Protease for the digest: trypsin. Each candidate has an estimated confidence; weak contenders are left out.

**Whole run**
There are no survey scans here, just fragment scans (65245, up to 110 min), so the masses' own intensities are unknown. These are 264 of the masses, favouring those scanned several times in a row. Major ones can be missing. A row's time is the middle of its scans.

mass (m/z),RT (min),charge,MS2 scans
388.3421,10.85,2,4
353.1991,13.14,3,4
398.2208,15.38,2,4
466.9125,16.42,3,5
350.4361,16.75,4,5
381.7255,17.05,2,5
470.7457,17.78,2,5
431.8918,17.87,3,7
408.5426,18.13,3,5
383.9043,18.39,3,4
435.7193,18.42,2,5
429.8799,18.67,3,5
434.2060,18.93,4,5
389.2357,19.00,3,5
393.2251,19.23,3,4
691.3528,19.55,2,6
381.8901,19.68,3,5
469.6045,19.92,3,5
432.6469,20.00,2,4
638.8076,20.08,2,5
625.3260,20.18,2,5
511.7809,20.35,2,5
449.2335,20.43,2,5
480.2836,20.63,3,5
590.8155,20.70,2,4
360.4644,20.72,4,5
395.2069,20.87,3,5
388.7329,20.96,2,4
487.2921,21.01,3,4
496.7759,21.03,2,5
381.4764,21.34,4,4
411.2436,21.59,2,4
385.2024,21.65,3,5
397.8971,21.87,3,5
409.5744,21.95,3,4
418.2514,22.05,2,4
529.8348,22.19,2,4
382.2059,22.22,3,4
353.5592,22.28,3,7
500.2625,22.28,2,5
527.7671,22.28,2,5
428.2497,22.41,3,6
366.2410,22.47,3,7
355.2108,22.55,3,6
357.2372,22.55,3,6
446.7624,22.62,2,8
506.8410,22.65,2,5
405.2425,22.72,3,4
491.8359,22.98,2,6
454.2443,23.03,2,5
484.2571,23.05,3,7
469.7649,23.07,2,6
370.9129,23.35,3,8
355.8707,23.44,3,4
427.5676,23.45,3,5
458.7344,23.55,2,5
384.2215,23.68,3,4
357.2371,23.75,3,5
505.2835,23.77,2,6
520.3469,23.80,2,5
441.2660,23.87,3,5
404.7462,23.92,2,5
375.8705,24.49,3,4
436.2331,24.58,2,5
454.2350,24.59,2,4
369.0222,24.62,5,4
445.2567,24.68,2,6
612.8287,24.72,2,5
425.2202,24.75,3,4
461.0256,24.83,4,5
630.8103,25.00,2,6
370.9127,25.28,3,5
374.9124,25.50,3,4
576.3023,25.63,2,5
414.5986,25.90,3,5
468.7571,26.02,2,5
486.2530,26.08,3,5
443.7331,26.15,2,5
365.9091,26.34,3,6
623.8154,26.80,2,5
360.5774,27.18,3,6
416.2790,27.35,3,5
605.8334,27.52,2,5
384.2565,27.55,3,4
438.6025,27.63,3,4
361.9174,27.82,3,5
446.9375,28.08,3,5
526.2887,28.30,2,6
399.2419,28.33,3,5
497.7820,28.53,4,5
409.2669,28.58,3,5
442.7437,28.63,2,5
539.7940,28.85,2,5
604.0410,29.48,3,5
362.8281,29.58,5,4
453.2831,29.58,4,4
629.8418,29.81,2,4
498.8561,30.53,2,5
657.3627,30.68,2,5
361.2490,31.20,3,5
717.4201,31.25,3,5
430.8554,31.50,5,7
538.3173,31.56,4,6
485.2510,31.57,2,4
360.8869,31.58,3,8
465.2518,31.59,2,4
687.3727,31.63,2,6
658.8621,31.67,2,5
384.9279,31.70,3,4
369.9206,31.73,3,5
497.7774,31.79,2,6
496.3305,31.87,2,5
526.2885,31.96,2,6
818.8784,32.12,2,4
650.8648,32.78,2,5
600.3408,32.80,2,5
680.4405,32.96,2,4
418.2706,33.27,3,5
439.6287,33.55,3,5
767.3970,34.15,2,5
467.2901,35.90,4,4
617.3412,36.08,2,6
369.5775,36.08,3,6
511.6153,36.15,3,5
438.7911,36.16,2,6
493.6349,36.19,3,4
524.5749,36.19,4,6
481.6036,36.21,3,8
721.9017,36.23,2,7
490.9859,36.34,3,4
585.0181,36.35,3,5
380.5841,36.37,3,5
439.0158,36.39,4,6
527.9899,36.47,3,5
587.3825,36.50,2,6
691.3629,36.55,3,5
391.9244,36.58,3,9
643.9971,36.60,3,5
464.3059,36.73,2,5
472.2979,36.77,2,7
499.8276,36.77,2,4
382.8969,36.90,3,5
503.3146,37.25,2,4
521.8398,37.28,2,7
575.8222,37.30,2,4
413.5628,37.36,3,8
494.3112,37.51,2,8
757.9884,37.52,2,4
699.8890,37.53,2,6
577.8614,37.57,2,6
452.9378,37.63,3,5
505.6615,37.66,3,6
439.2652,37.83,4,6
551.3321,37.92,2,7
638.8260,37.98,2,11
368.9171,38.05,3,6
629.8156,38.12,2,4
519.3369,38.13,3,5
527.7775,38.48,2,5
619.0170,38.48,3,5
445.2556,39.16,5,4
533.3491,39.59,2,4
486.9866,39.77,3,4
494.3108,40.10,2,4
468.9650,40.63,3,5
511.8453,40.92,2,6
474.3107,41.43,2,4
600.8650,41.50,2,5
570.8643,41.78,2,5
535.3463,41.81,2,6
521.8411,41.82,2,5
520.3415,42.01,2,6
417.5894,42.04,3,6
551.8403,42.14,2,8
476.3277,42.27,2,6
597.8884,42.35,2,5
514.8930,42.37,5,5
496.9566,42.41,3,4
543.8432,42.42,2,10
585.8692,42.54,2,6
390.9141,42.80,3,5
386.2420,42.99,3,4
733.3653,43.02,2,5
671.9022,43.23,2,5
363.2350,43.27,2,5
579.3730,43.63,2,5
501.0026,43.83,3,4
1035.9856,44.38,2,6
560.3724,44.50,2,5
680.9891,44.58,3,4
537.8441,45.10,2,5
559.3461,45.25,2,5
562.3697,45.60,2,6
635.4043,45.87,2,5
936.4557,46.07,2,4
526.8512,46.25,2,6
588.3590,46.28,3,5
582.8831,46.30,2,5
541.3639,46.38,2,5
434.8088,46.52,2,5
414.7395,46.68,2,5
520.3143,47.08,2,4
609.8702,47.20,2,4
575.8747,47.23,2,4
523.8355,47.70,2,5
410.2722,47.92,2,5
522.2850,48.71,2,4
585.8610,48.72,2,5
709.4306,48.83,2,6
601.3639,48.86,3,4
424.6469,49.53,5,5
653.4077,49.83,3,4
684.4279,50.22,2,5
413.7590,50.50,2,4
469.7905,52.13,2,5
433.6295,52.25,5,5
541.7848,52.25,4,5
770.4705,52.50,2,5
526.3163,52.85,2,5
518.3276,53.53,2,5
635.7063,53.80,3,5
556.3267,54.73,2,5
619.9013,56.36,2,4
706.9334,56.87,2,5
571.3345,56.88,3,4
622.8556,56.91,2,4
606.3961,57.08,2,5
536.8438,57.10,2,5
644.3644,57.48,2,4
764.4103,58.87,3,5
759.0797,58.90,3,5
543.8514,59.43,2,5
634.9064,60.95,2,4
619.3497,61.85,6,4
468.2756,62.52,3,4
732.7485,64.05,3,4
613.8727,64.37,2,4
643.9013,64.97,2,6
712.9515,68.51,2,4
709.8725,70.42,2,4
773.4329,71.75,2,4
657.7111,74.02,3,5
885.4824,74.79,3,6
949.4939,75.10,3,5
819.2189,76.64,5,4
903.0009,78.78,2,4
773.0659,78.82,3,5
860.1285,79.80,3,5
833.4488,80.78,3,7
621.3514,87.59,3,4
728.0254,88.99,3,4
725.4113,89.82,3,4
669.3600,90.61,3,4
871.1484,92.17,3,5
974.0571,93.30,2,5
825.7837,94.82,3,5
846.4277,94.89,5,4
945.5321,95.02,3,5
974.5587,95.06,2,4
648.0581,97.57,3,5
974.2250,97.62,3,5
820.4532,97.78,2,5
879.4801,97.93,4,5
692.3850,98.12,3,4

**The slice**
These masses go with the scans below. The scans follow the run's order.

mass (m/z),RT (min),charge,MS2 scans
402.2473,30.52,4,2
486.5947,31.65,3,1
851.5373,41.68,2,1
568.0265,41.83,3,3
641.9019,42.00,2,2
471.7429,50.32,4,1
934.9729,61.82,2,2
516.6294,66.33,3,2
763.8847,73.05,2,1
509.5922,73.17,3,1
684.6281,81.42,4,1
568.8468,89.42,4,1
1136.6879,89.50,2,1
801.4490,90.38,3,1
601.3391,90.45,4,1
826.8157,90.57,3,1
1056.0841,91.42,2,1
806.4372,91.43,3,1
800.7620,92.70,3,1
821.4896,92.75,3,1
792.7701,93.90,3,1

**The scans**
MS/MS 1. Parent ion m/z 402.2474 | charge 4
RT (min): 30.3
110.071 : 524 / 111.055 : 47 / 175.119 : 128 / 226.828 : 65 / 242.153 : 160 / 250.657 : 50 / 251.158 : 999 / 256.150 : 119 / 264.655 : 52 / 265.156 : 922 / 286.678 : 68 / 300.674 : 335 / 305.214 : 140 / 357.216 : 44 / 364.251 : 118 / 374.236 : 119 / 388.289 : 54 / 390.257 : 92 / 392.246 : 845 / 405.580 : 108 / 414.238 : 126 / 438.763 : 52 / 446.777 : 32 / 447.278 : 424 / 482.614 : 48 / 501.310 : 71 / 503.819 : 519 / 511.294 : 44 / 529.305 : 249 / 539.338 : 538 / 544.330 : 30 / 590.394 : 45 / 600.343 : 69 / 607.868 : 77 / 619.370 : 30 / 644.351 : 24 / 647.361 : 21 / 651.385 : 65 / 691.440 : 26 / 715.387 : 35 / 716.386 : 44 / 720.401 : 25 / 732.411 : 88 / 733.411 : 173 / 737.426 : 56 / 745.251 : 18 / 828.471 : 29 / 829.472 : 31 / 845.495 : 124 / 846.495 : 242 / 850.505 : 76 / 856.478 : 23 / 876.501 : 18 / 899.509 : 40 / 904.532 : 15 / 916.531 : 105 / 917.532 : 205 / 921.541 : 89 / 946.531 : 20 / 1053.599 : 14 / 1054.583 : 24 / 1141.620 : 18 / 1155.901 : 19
Assignments: y1 = 175.12, y4^2 = 390.26, y5^2 = 447.28, y6^2 = 503.82, y7^2 = 539.34, y8^2 = 607.87, y8^3 = 405.58, b1 = 392.25, b2 = 529.31, b2^2 = 265.16, b3 = 600.34, b3^2 = 300.67, b4^2 = 357.22, b5^2 = 414.24, y2-17 = 590.39, y3-17 = 691.44, y5-17^2 = 438.76, b2-18 = 511.29, b2-18^2 = 256.15, a1 = 364.25, a2 = 501.31, Imm-H = 110.07, tag ion = 305.21
Proposed peptide: (+304.21)-SHALNATK(+304.21)R
Match confidence: secure

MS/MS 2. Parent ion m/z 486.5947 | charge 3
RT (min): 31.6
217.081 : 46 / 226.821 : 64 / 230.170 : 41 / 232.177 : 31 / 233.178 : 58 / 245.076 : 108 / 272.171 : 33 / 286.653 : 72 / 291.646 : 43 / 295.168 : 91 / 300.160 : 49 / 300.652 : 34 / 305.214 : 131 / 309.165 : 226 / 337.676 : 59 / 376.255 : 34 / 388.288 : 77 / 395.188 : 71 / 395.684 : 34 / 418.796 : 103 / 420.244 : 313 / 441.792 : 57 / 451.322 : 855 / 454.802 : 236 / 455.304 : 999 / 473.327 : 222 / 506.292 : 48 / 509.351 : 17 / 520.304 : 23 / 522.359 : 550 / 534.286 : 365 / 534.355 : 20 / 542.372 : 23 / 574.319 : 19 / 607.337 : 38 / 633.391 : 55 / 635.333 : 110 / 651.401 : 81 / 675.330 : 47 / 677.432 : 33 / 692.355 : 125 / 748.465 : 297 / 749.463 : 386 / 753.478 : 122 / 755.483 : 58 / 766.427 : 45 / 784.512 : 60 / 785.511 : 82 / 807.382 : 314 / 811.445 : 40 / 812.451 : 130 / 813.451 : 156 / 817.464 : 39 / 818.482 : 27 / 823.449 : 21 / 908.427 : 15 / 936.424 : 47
Assignments: y1 = 451.32, y2 = 522.36, y3 = 651.40, y4 = 766.43, y5 = 823.45, b1 = 420.24, b2 = 534.29, b3 = 635.33, b4 = 692.36, b5 = 807.38, b6 = 936.42, y3-18 = 633.39, b4-17 = 675.33, a2 = 506.29, a3 = 607.34, a6 = 908.43, int(DE-28) = 217.08, int(DE) = 245.08, tag ion = 305.21
Proposed peptide: (+304.21)-DNTGDEAK(+304.21)
Match confidence: secure

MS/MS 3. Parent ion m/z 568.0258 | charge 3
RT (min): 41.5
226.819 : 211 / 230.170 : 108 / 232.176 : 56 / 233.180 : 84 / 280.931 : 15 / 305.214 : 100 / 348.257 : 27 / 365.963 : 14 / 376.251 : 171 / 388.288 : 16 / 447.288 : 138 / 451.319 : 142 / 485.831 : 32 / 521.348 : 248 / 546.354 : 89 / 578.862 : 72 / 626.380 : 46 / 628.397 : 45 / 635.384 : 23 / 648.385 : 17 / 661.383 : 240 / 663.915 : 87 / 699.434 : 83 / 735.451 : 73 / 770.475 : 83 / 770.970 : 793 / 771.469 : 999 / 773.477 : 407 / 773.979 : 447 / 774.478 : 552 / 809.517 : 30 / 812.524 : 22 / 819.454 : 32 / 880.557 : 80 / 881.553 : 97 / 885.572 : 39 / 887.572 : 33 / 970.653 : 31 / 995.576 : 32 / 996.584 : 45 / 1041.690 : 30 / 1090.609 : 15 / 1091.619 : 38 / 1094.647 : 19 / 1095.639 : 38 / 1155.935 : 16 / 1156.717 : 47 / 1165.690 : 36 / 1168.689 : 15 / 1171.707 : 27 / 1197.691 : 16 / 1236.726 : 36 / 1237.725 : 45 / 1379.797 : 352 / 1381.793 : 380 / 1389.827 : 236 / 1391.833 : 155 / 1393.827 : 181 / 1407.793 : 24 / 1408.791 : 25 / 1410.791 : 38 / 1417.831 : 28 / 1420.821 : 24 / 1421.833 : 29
Assignments: y1 = 451.32, y3 = 970.65, y3^2 = 485.83, y4 = 1041.69, y4^2 = 521.35, y5 = 1156.72, y5^2 = 578.86, y6^2 = 628.40, y7^2 = 663.92, b1 = 376.25, b2 = 447.29, b3 = 546.35, b4 = 661.38, b6 = 819.45, b7^2 = 626.38, a1 = 348.26, tag ion = 305.21
Proposed peptide: (+304.21)-AAVDASK(+304.21)K(+304.21)
Match confidence: secure

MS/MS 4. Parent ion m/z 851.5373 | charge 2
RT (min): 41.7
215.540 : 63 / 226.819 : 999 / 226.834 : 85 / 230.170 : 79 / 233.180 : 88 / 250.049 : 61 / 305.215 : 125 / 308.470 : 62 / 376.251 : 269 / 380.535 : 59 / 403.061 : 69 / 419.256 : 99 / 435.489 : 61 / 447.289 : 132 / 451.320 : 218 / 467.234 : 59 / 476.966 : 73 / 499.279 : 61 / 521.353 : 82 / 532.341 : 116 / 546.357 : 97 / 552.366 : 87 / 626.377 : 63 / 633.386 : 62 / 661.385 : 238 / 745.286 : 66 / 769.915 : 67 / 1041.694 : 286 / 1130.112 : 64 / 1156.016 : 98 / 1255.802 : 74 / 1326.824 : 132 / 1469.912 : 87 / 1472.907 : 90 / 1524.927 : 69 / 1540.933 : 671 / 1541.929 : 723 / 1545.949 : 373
Same neutral mass as scan 3, at another charge and at about the same time. The peaks in common include that scan's b1, b2, b3, b4, b7^2, y1, y4 and y4^2.
Assignments: y1 = 451.32, y4 = 1041.69, y4^2 = 521.35, y7 = 1326.82, b1 = 376.25, b2 = 447.29, b3 = 546.36, b4 = 661.39, b7^2 = 626.38, a4 = 633.39, tag ion = 305.22
Proposed peptide: (+304.21)-AAVDASK(+304.21)K(+304.21)
Match confidence: probable

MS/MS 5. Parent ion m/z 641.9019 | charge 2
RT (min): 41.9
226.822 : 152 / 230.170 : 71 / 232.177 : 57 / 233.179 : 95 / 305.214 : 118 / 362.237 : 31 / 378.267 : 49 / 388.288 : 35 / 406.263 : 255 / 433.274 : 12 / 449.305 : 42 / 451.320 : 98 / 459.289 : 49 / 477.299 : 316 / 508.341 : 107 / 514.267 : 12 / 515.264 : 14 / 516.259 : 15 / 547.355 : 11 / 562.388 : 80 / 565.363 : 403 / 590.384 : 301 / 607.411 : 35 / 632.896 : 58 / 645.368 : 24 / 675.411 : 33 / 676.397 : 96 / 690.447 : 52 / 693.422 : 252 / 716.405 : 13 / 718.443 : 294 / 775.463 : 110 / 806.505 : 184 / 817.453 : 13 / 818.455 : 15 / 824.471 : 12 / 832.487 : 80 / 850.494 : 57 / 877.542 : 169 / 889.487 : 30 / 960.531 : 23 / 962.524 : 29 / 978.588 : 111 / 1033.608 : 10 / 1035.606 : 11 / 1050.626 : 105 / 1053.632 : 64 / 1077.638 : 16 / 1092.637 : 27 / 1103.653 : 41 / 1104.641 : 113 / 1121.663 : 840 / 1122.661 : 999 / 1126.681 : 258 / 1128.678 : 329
Assignments: y1 = 451.32, y2 = 508.34, y3 = 565.36, y4 = 693.42, y5 = 806.51, y6 = 877.54, b1 = 406.26, b2 = 477.30, b3 = 590.38, b4 = 718.44, b5 = 775.46, b6 = 832.49, y3-18 = 547.36, y4-18 = 675.41, y4-17 = 676.40, b2-18 = 459.29, a1 = 378.27, a2 = 449.31, a3 = 562.39, a4 = 690.45, precursor-18^2 = 632.90, tag ion = 305.21
Proposed peptide: (+304.21)-TALQGGK(+304.21)
Match confidence: secure

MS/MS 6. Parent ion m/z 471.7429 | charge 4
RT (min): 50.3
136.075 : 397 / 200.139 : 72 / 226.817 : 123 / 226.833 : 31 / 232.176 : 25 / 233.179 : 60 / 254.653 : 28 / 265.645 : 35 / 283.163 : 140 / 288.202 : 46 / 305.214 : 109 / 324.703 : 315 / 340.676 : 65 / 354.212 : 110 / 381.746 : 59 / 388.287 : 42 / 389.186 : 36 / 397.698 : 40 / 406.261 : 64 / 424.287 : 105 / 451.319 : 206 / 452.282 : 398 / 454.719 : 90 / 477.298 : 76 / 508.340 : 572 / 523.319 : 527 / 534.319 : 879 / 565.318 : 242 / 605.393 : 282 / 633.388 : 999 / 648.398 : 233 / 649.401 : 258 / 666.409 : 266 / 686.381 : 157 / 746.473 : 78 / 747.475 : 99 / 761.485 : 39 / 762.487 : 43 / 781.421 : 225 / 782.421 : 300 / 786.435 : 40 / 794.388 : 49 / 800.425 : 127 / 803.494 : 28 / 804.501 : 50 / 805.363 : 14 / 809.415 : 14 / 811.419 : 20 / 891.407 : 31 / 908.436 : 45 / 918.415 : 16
Assignments: y2 = 288.20, b1 = 452.28, b2 = 523.32, b3 = 686.38, b4 = 800.43, y5-64 = 565.32, b4-18 = 782.42, a1 = 424.29, Imm-Y = 136.08, tag ion = 305.21
Proposed peptide: (+304.21)-FAYNINNNGHM(+15.99)LR
Match confidence: probable
Probable second peptide in the scan: (+304.21)-TAGVIGTGK(+304.21), 3+, precursor 471.30. Ions: y1 = 451.32, b2 = 477.30, y2 = 508.34, b3 = 534.32, b4 = 633.39, y4 = 666.41, b5 = 746.47, b6 = 803.49

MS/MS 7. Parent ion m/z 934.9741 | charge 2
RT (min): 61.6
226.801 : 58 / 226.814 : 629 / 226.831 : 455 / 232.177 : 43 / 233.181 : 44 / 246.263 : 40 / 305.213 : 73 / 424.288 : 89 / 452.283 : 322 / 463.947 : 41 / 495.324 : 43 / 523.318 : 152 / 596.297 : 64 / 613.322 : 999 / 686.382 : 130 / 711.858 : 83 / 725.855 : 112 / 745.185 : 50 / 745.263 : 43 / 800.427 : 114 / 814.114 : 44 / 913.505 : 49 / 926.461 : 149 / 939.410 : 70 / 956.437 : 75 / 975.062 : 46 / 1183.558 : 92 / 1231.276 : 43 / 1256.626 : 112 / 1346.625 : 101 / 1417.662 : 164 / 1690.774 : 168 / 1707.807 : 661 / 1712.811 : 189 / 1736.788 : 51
Against scan 6, the neutral mass is about 15.01 Da lighter. The peaks in common include scan 6's b1, b2, b3 and b4.
Assignments: y5 = 613.32, y8 = 956.44, y10 = 1183.56, y11 = 1346.63, y12 = 1417.66, b1 = 452.28, b2 = 523.32, b3 = 686.38, b4 = 800.43, b5 = 913.51, b8 = 1256.63, b10^2 = 725.86, y5-17 = 596.30, y8-17 = 939.41, a1 = 424.29, a2 = 495.32, precursor-17^2 = 926.46, tag ion = 305.21
Proposed peptide: (+304.21)-FAYNINNN(+0.98)GHMLR
Match confidence: secure

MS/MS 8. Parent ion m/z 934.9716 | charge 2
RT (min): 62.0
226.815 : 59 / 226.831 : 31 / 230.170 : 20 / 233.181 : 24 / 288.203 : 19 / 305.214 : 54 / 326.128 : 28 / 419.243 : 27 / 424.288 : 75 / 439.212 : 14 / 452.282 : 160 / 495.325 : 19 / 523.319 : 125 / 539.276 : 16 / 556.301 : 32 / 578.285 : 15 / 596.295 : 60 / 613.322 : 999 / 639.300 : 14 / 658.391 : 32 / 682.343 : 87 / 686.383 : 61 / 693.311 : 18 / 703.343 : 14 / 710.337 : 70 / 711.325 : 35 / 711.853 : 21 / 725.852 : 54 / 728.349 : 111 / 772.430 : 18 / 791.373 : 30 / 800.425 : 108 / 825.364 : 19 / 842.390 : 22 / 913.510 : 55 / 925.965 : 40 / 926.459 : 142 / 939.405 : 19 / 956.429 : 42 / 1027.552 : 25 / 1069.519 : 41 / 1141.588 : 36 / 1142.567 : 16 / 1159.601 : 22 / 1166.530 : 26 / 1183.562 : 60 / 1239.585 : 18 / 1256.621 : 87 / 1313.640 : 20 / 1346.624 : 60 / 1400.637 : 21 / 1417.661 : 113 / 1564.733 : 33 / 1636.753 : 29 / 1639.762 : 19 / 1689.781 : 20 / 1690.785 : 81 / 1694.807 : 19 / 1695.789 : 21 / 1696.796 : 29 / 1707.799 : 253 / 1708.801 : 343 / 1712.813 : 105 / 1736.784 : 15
The same precursor as scan 7 and at about the same time. The peaks in common include scan 7's b5, b8, b10^2, y5, y8, y10, y11 and y12.
Assignments: y2 = 288.20, y3 = 419.24, y4 = 556.30, y5 = 613.32, y6 = 728.35, y7 = 842.39, y8 = 956.43, y9 = 1069.52, y10 = 1183.56, y11 = 1346.62, y12 = 1417.66, b1 = 452.28, b2 = 523.32, b3 = 686.38, b4 = 800.43, b5 = 913.51, b6 = 1027.55, b7 = 1141.59, b8 = 1256.62, b9 = 1313.64, b10^2 = 725.85, b11^2 = 791.37, y4-17 = 539.28, y5-17 = 596.30, y6-17 = 711.33, y7-17 = 825.36, y8-17 = 939.41, y10-17 = 1166.53, y12-17 = 1400.64, b8-17 = 1239.59, a1 = 424.29, a2 = 495.33, a3 = 658.39, a4 = 772.43, precursor-18^2 = 925.97, precursor-17^2 = 926.46, int(GHM) = 326.13, int(GHML) = 439.21, tag ion = 305.21
Proposed peptide: (+304.21)-FAYNINNN(+0.98)GHMLR
Match confidence: secure

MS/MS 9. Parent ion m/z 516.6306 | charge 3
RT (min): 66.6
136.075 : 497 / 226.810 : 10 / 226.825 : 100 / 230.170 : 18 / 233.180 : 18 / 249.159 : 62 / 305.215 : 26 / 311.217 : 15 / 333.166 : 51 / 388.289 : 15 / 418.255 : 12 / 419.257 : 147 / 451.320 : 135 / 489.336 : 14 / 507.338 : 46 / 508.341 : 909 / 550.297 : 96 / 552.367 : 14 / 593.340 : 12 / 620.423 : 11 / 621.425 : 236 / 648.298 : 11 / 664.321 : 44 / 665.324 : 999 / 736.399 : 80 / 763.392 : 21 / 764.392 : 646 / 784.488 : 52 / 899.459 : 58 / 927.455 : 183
Assignments: y1 = 451.32, y2 = 508.34, y3 = 621.43, y3^2 = 311.22, y4 = 784.49, b1 = 419.26, b2 = 550.30, b3 = 665.32, b4 = 764.39, b5 = 927.46, b3-17 = 648.30, a4 = 736.40, a5 = 899.46, Imm-Y = 136.08, tag ion = 305.22
Proposed peptide: (+304.21)-NMDVYLGK(+304.21)
Match confidence: secure

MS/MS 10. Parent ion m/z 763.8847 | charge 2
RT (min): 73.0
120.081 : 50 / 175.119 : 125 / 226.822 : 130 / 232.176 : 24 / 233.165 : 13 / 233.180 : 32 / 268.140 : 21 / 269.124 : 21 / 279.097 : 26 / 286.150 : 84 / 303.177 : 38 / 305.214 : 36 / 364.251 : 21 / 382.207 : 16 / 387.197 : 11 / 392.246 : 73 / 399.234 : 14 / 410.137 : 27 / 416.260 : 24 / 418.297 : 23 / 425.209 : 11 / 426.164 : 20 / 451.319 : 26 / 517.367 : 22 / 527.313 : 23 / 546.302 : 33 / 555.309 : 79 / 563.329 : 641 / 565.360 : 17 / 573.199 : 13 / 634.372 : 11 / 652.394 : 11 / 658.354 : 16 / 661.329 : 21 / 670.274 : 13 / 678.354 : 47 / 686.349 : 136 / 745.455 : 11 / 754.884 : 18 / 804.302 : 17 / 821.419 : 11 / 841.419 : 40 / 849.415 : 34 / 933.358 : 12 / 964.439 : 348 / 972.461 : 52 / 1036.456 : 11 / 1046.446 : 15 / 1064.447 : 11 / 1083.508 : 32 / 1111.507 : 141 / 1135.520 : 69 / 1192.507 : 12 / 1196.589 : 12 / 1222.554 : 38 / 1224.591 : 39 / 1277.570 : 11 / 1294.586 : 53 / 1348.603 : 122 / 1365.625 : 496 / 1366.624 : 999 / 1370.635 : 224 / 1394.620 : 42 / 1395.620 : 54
Assignments: y1 = 175.12, y2 = 303.18, y3 = 416.26, y4 = 563.33, y5 = 678.35, y6 = 841.42, y7 = 972.46, y8 = 1135.52, b1 = 392.25, b2 = 555.31, b3 = 686.35, b4 = 849.42, b5 = 964.44, b6 = 1111.51, b7 = 1224.59, y2-17 = 286.15, y3-17 = 399.23, y4-17 = 546.30, y5-17 = 661.33, a1 = 364.25, a2 = 527.31, a3 = 658.35, a4 = 821.42, a6 = 1083.51, a7 = 1196.59, precursor-18^2 = 754.88, int(YD) = 279.10, int(MYD) = 410.14, int(YDF) = 426.16, int(YMYD) = 573.20, Imm-F = 120.08, tag ion = 305.21
Proposed peptide: (+304.21)-SYMYDFIQR
Match confidence: secure

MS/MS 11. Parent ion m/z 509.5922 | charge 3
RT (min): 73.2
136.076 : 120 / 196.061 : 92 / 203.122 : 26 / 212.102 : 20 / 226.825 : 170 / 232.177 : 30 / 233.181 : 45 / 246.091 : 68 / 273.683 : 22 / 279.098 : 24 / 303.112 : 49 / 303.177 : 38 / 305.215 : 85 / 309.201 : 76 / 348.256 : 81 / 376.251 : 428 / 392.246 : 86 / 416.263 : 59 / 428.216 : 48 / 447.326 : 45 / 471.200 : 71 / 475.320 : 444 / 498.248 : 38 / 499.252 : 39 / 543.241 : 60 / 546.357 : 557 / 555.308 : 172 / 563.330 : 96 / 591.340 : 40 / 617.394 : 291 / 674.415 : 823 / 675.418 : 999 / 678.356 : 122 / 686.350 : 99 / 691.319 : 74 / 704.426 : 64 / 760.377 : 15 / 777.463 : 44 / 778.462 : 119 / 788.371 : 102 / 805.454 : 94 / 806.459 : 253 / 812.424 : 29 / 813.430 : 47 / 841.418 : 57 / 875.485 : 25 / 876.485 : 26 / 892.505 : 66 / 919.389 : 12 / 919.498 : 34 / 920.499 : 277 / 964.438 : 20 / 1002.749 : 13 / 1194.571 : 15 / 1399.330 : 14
Same neutral mass as scan 10, in a different charge state and at about the same time. Recurring here: that scan's b2, b3, b5, y2, y3, y4, y5 and y6.
Assignments: y2 = 303.18, y3 = 416.26, y4 = 563.33, y5 = 678.36, y6 = 841.42, b1 = 392.25, b2 = 555.31, b3 = 686.35, b5 = 964.44, Imm-Y = 136.08, tag ion = 305.22
Proposed peptide: (+304.21)-SYMYDFIQR
Match confidence: probable

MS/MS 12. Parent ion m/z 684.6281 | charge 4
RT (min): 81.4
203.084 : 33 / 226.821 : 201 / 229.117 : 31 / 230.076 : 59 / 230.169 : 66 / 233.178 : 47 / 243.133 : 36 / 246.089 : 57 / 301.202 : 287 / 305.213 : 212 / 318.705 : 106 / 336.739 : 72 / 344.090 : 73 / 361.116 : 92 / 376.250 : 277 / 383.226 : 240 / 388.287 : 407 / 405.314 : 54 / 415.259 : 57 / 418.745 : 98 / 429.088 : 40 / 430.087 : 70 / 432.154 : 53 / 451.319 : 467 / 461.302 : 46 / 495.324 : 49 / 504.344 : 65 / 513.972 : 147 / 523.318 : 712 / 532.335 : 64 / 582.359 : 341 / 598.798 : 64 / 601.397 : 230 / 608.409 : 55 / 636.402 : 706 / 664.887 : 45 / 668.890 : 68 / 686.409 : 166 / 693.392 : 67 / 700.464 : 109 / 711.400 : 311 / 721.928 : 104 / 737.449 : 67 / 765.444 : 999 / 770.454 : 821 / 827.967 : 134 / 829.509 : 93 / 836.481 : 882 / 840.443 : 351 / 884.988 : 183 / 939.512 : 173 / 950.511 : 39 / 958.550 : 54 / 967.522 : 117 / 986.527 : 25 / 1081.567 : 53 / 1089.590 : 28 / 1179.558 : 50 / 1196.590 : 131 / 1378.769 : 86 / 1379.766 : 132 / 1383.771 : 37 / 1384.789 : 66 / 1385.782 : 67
Assignments: y1 = 451.32, y2 = 582.36, y3 = 711.40, y4 = 840.44, y5 = 939.51, y6^2 = 686.41, y7^2 = 721.93, y8^2 = 770.45, y8^3 = 513.97, y9^2 = 827.97, y10^2 = 884.99, y11^2 = 950.51, b1 = 376.25, b2 = 523.32, b3 = 636.40, b4 = 765.44, b5 = 836.48, b6 = 967.52, b7 = 1081.57, b8 = 1196.59, y3-18 = 693.39, b8-17 = 1179.56, a2 = 495.32, a3 = 608.41, a4 = 737.45, int(AM) = 203.08, int(VE) = 229.12, int(ND) = 230.08, int(LE) = 243.13, int(MN) = 246.09, int(MND) = 361.12, int(AMND) = 432.15, int(AK(+304.21)) = 504.34, int(PAK(+304.21)) = 601.40, int(PAK(+304.21)V) = 700.46, int(PAK(+304.21)VE) = 829.51, int(PAK(+304.21)VEE) = 958.55, tag ion = 305.21
Proposed peptide: (+304.21)-AFLEAMNDPAK(+304.21)VEEMK(+304.21)
Match confidence: secure

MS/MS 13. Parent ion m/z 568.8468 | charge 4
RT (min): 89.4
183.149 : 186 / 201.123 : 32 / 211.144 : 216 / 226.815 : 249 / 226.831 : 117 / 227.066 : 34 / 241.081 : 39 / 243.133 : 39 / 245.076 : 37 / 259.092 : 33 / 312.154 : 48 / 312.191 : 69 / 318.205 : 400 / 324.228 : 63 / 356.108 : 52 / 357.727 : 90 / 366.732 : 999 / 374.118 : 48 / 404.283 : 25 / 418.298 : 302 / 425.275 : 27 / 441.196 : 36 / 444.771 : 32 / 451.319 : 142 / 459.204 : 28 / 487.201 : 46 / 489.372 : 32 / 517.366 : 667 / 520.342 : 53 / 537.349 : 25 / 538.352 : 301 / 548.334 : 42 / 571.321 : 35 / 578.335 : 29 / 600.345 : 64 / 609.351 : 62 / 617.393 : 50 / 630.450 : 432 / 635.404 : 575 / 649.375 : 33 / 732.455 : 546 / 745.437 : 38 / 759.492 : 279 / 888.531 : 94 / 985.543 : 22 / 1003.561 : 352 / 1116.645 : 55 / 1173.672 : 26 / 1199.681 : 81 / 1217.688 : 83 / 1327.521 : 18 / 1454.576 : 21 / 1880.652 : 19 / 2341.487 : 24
Assignments: y1 = 451.32, y2 = 538.35, y3 = 635.40, y3^2 = 318.21, y4 = 732.46, y4^2 = 366.73, b1 = 418.30, b2 = 517.37, b3 = 630.45, b4 = 759.49, b5 = 888.53, b6 = 1003.56, b7 = 1116.65, b8 = 1217.69, y2-18 = 520.34, y3-18 = 617.39, y4-18^2 = 357.73, b6-18 = 985.54, b8-18 = 1199.68, a2 = 489.37, int(PL-28) = 183.15, int(PL) = 211.14, int(ED-18) = 227.07, int(EE-18) = 241.08, int(LE) = 243.13, int(ED) = 245.08, int(EE) = 259.09, int(LTP) = 312.19, int(PLL) = 324.23, int(EED-18) = 356.11, int(EED) = 374.12, int(LTPL) = 425.28, int(LEED) = 487.20
Proposed peptide: (+304.21)-LVLEEDLTPLLPPSK(+304.21)
Match confidence: secure

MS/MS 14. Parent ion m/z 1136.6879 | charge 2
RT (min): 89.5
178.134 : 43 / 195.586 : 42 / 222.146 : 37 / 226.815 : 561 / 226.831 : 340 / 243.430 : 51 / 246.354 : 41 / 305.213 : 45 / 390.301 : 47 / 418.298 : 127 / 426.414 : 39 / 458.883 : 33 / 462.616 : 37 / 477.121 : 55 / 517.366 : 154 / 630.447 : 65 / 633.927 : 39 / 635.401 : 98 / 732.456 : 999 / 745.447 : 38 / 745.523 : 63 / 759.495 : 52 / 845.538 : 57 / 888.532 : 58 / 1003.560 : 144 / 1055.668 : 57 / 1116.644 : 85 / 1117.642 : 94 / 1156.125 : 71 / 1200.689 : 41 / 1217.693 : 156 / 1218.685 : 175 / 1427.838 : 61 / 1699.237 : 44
The same neutral mass as scan 13, at another charge and at about the same time. The peaks in common include scan 13's b3, b4, b5, b6, b7, b8, y3 and y4.
Assignments: y3 = 635.40, y4 = 732.46, y5 = 845.54, y7 = 1055.67, b1 = 418.30, b2 = 517.37, b3 = 630.45, b4 = 759.50, b5 = 888.53, b6 = 1003.56, b7 = 1116.64, b8 = 1217.69, b10 = 1427.84, a1 = 390.30, tag ion = 305.21, b7 isotope = 1117.64
Proposed peptide: (+304.21)-LVLEEDLTPLLPPSK(+304.21)
Match confidence: secure

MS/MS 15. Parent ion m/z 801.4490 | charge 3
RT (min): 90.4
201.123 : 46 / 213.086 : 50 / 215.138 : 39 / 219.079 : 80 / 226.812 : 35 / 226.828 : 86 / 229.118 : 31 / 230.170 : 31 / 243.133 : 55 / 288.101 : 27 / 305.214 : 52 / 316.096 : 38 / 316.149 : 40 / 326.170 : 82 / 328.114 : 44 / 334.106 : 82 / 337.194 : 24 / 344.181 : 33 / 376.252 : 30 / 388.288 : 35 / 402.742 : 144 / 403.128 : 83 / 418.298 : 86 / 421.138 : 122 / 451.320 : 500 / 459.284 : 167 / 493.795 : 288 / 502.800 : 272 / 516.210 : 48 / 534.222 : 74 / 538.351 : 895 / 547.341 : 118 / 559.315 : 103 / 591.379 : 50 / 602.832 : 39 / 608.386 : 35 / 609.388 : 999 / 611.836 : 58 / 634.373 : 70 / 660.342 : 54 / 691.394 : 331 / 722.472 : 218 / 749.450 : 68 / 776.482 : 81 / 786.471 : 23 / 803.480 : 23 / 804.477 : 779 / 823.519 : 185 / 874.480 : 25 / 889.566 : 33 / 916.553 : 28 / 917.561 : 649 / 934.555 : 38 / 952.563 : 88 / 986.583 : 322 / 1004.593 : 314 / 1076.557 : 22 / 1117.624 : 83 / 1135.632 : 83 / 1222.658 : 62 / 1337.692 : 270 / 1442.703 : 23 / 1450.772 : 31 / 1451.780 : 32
Assignments: y1 = 451.32, y2 = 538.35, y3 = 609.39, y4 = 722.47, y5 = 823.52, y6 = 952.56, b1 = 418.30, b2 = 547.34, b3 = 634.37, b4 = 691.39, b5 = 804.48, b6 = 917.56, b7 = 1004.59, b8 = 1135.63, b9 = 1222.66, b10 = 1337.69, b11 = 1450.77, y3-18 = 591.38, y6-18 = 934.56, b5-18 = 786.47, b7-18 = 986.58, b8-18 = 1117.62, a5 = 776.48, a6 = 889.57, int(LS) = 201.12, int(TL) = 215.14, int(SM) = 219.08, int(DL) = 229.12, int(LE) = 243.13, int(MSD-18) = 316.10, int(SDL) = 316.15, int(LET-18) = 326.17, int(MSD) = 334.11, int(LET) = 344.18, int(SMSD) = 421.14, tag ion = 305.21, b11 isotope = 1451.78
Proposed peptide: (+304.21)-LESGLLSMSDLETLASK(+304.21)
Match confidence: secure

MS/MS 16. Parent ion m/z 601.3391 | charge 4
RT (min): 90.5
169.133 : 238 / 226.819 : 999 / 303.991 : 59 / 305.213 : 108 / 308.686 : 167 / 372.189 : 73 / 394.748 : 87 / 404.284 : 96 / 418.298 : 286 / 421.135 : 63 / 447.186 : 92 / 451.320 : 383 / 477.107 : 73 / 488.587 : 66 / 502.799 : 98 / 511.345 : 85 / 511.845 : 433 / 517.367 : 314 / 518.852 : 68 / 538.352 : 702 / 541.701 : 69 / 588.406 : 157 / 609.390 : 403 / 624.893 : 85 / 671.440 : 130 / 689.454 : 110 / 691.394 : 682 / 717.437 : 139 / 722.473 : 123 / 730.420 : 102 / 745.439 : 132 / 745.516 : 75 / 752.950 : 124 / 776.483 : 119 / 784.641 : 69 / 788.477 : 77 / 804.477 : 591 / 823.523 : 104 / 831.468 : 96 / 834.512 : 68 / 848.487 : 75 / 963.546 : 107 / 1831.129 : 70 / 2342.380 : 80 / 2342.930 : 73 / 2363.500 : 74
Same neutral mass as scan 15, at another charge and at about the same time. Recurring here: scan 15's b1, b4, b5, y1, y2, y3, y4 and y5.
Assignments: y1 = 451.32, y2 = 538.35, y3 = 609.39, y4 = 722.47, y5 = 823.52, b1 = 418.30, b4 = 691.39, b5 = 804.48, a5 = 776.48, int(SMSD) = 421.14, tag ion = 305.21
Proposed peptide: (+304.21)-LESGLLSMSDLETLASK(+304.21)
Match confidence: secure

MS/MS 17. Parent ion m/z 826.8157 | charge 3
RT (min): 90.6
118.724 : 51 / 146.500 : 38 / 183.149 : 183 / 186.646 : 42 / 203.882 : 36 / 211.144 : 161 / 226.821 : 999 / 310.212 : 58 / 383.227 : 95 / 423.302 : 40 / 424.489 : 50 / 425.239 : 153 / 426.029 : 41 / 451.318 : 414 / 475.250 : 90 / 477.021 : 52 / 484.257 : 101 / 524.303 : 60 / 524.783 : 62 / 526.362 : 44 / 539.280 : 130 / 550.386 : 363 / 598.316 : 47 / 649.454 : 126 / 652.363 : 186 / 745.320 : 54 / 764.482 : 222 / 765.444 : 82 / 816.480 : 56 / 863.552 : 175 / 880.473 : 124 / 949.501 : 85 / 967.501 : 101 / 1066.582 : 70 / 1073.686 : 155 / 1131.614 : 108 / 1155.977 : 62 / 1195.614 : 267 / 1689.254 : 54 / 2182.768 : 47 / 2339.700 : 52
Assignments: y1 = 451.32, y2 = 550.39, y3 = 649.45, y4 = 764.48, y5 = 863.55, y7 = 1073.69, b2 = 539.28, b3 = 652.36, b4 = 765.44, b5 = 880.47, b6 = 967.50, b7 = 1066.58, b8 = 1195.61, b5-64 = 816.48, b6-18 = 949.50, b8-64 = 1131.61, int(PL-28) = 183.15, int(PL) = 211.14, int(PLV) = 310.21, int(PLVD) = 425.24, int(PLVDV) = 524.30
Proposed peptide: (+304.21)-SM(+15.99)LLDSVEPLPLVDVVK(+304.21)
Match confidence: secure

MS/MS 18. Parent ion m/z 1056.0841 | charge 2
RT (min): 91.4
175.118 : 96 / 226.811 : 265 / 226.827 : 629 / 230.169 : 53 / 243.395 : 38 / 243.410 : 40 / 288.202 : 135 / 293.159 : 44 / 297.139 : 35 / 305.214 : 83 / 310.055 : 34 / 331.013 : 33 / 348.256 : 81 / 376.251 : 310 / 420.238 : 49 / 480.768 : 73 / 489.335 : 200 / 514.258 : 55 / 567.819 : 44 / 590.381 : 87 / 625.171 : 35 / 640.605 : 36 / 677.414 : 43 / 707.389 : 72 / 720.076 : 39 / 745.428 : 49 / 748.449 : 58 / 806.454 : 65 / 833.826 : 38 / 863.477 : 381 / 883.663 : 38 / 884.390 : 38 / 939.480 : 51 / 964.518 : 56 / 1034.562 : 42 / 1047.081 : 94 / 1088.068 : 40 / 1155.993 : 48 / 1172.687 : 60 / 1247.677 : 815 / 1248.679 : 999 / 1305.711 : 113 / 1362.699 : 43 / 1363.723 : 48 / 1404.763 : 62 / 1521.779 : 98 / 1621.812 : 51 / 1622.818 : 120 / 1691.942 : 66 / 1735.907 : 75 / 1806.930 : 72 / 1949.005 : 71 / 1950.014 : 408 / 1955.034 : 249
Assignments: y1 = 175.12, y2 = 288.20, y10 = 1247.68, y11 = 1362.70, y14 = 1621.81, b1 = 376.25, b2 = 489.34, b3 = 590.38, b4 = 677.41, b5 = 748.45, b6 = 863.48, b9 = 1172.69, y4-17 = 514.26, a1 = 348.26, tag ion = 305.21, y10 isotope = 1248.68, y14 isotope = 1622.82
Proposed peptide: (+304.21)-ALTSADPLVMYLNEIR via the M+1 peak
Match confidence: secure

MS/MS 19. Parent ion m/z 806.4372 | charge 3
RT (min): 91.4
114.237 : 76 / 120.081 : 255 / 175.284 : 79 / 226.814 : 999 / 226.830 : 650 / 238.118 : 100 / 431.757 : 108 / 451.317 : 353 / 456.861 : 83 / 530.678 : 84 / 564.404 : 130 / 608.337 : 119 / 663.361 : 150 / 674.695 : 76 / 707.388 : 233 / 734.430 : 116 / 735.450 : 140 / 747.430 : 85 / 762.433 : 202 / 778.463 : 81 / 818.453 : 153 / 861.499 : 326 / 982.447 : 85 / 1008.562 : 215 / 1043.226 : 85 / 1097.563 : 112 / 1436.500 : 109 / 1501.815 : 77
Assignments: no assignments
Proposed peptide: unidentified

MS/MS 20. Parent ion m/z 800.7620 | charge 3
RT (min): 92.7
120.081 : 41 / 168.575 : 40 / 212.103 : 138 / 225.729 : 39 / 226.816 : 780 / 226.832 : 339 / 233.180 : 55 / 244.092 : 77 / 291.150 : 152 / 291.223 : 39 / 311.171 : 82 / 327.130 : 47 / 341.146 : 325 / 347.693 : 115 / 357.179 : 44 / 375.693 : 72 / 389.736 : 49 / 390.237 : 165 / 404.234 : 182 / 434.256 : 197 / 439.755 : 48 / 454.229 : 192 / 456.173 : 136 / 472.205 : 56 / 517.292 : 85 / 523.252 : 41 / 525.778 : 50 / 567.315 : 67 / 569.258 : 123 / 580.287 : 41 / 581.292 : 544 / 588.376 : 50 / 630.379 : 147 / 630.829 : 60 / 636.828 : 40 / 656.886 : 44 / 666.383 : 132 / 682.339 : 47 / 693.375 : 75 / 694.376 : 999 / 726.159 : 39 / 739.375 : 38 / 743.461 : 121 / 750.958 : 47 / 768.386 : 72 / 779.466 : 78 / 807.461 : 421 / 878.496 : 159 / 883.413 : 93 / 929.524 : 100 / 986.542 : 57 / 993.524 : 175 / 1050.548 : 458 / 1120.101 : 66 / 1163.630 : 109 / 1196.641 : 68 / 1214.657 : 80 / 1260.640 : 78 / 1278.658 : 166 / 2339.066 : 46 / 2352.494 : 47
Assignments: no assignments
Proposed peptide: none found

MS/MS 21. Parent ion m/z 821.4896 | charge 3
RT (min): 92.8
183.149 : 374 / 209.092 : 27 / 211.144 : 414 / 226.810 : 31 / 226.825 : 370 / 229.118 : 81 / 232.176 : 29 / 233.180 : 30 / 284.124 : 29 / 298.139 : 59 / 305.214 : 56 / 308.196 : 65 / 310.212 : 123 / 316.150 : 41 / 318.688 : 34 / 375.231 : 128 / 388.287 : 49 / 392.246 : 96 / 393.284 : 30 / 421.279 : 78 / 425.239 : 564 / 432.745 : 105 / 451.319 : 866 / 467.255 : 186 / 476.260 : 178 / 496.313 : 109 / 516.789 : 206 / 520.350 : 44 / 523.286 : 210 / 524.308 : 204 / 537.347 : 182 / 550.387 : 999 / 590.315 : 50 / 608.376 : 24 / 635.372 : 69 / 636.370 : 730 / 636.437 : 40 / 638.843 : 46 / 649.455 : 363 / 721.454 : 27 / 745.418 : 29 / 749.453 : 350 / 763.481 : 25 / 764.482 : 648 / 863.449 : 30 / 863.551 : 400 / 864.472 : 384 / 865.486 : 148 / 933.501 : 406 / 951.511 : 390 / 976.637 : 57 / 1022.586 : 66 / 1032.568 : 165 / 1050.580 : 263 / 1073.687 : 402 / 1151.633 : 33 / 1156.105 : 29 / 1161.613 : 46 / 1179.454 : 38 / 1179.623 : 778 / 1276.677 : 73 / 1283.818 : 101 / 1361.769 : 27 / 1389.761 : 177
Relative to scan 17, this peptide measures about 15.98 Da lighter. The peaks in common include that scan's y1, y2, y3, y4, y5 and y7. Moved by the same mass: that scan's b3 to 636.37, b4 to 749.45, b6 to 951.51, b7 to 1050.58, b8 to 1179.62.
Assignments: y1 = 451.32, y2 = 550.39, y3 = 649.46, y4 = 764.48, y5 = 863.55, y6 = 976.64, y7 = 1073.69, y7^2 = 537.35, y9 = 1283.82, b1 = 392.25, b2 = 523.29, b3 = 636.37, b4 = 749.45, b6 = 951.51, b7 = 1050.58, b8 = 1179.62, b9 = 1276.68, b10 = 1389.76, b6-18 = 933.50, b7-18 = 1032.57, b8-18 = 1161.61, a3 = 608.38, a4 = 721.45, a7 = 1022.59, a8 = 1151.63, a10 = 1361.77, int(PL-28) = 183.15, int(PL) = 211.14, int(LD) = 229.12, int(LDS-18) = 298.14, int(PLP) = 308.20, int(PLV) = 310.21, int(LDS) = 316.15, int(PLPL) = 421.28, int(PLVD) = 425.24, int(PLPLV) = 520.35, int(PLVDV) = 524.31, int(PLPLVD) = 635.37, tag ion = 305.21
Proposed peptide: (+304.21)-SMLLDSVEPLPLVDVVK(+304.21)
Match confidence: secure

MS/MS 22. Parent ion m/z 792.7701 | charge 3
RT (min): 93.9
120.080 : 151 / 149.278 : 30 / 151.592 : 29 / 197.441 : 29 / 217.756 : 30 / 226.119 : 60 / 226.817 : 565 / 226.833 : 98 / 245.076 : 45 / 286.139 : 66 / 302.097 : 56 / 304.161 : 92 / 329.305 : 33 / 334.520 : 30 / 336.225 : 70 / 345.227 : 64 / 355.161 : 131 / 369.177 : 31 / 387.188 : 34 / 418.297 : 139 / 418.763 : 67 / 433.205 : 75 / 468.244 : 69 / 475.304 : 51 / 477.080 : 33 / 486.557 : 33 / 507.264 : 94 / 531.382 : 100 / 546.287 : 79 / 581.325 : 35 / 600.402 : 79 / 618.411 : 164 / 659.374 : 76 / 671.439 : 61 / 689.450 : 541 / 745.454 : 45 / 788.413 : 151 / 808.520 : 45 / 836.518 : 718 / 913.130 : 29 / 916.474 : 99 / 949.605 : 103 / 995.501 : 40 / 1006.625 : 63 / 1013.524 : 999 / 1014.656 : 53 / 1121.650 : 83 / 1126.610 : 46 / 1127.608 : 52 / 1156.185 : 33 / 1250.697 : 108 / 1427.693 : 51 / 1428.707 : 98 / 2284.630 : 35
Assignments: y2 = 304.16, y3 = 433.21, y4 = 546.29, y5 = 659.37, y6 = 788.41, y7 = 916.47, y8 = 1013.52, y8^2 = 507.26, y9 = 1126.61, y12 = 1427.69, b1 = 418.30, b2 = 531.38, b3 = 618.41, b4 = 689.45, b5 = 836.52, b6 = 949.61, b7 = 1006.63, b8 = 1121.65, b9 = 1250.70, b3-18 = 600.40, b4-18 = 671.44, a5 = 808.52, int(PQ) = 226.12, int(DE) = 245.08, int(IGD) = 286.14, int(GDE) = 302.10, int(PQE) = 355.16, int(EIPQ) = 468.24, int(PQEIL) = 581.33, Imm-F = 120.08, y9 isotope = 1127.61
Proposed peptide: (+304.21)-ILSAFIGDEIPQEILEER
Match confidence: secure

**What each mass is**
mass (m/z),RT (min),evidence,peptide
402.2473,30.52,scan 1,(+304.21)-SHALNATK(+304.21)R
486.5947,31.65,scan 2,(+304.21)-DNTGDEAK(+304.21)
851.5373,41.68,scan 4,(+304.21)-AAVDASK(+304.21)K(+304.21)
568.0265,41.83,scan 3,(+304.21)-AAVDASK(+304.21)K(+304.21)
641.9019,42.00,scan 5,(+304.21)-TALQGGK(+304.21)
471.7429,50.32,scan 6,(+304.21)-FAYNINNNGHM(+15.99)LR
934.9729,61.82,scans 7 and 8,(+304.21)-FAYNINNN(+0.98)GHMLR
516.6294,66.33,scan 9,(+304.21)-NMDVYLGK(+304.21)
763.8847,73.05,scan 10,(+304.21)-SYMYDFIQR
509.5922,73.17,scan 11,(+304.21)-SYMYDFIQR
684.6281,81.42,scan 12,(+304.21)-AFLEAMNDPAK(+304.21)VEEMK(+304.21)
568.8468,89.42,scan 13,(+304.21)-LVLEEDLTPLLPPSK(+304.21)
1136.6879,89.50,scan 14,(+304.21)-LVLEEDLTPLLPPSK(+304.21)
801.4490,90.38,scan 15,(+304.21)-LESGLLSMSDLETLASK(+304.21)
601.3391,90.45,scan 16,(+304.21)-LESGLLSMSDLETLASK(+304.21)
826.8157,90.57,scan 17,(+304.21)-SM(+15.99)LLDSVEPLPLVDVVK(+304.21)
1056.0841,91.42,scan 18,(+304.21)-ALTSADPLVMYLNEIR via the M+1 peak
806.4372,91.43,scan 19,not assigned
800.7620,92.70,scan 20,not assigned
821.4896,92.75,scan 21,(+304.21)-SMLLDSVEPLPLVDVVK(+304.21)
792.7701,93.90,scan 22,(+304.21)-ILSAFIGDEIPQEILEER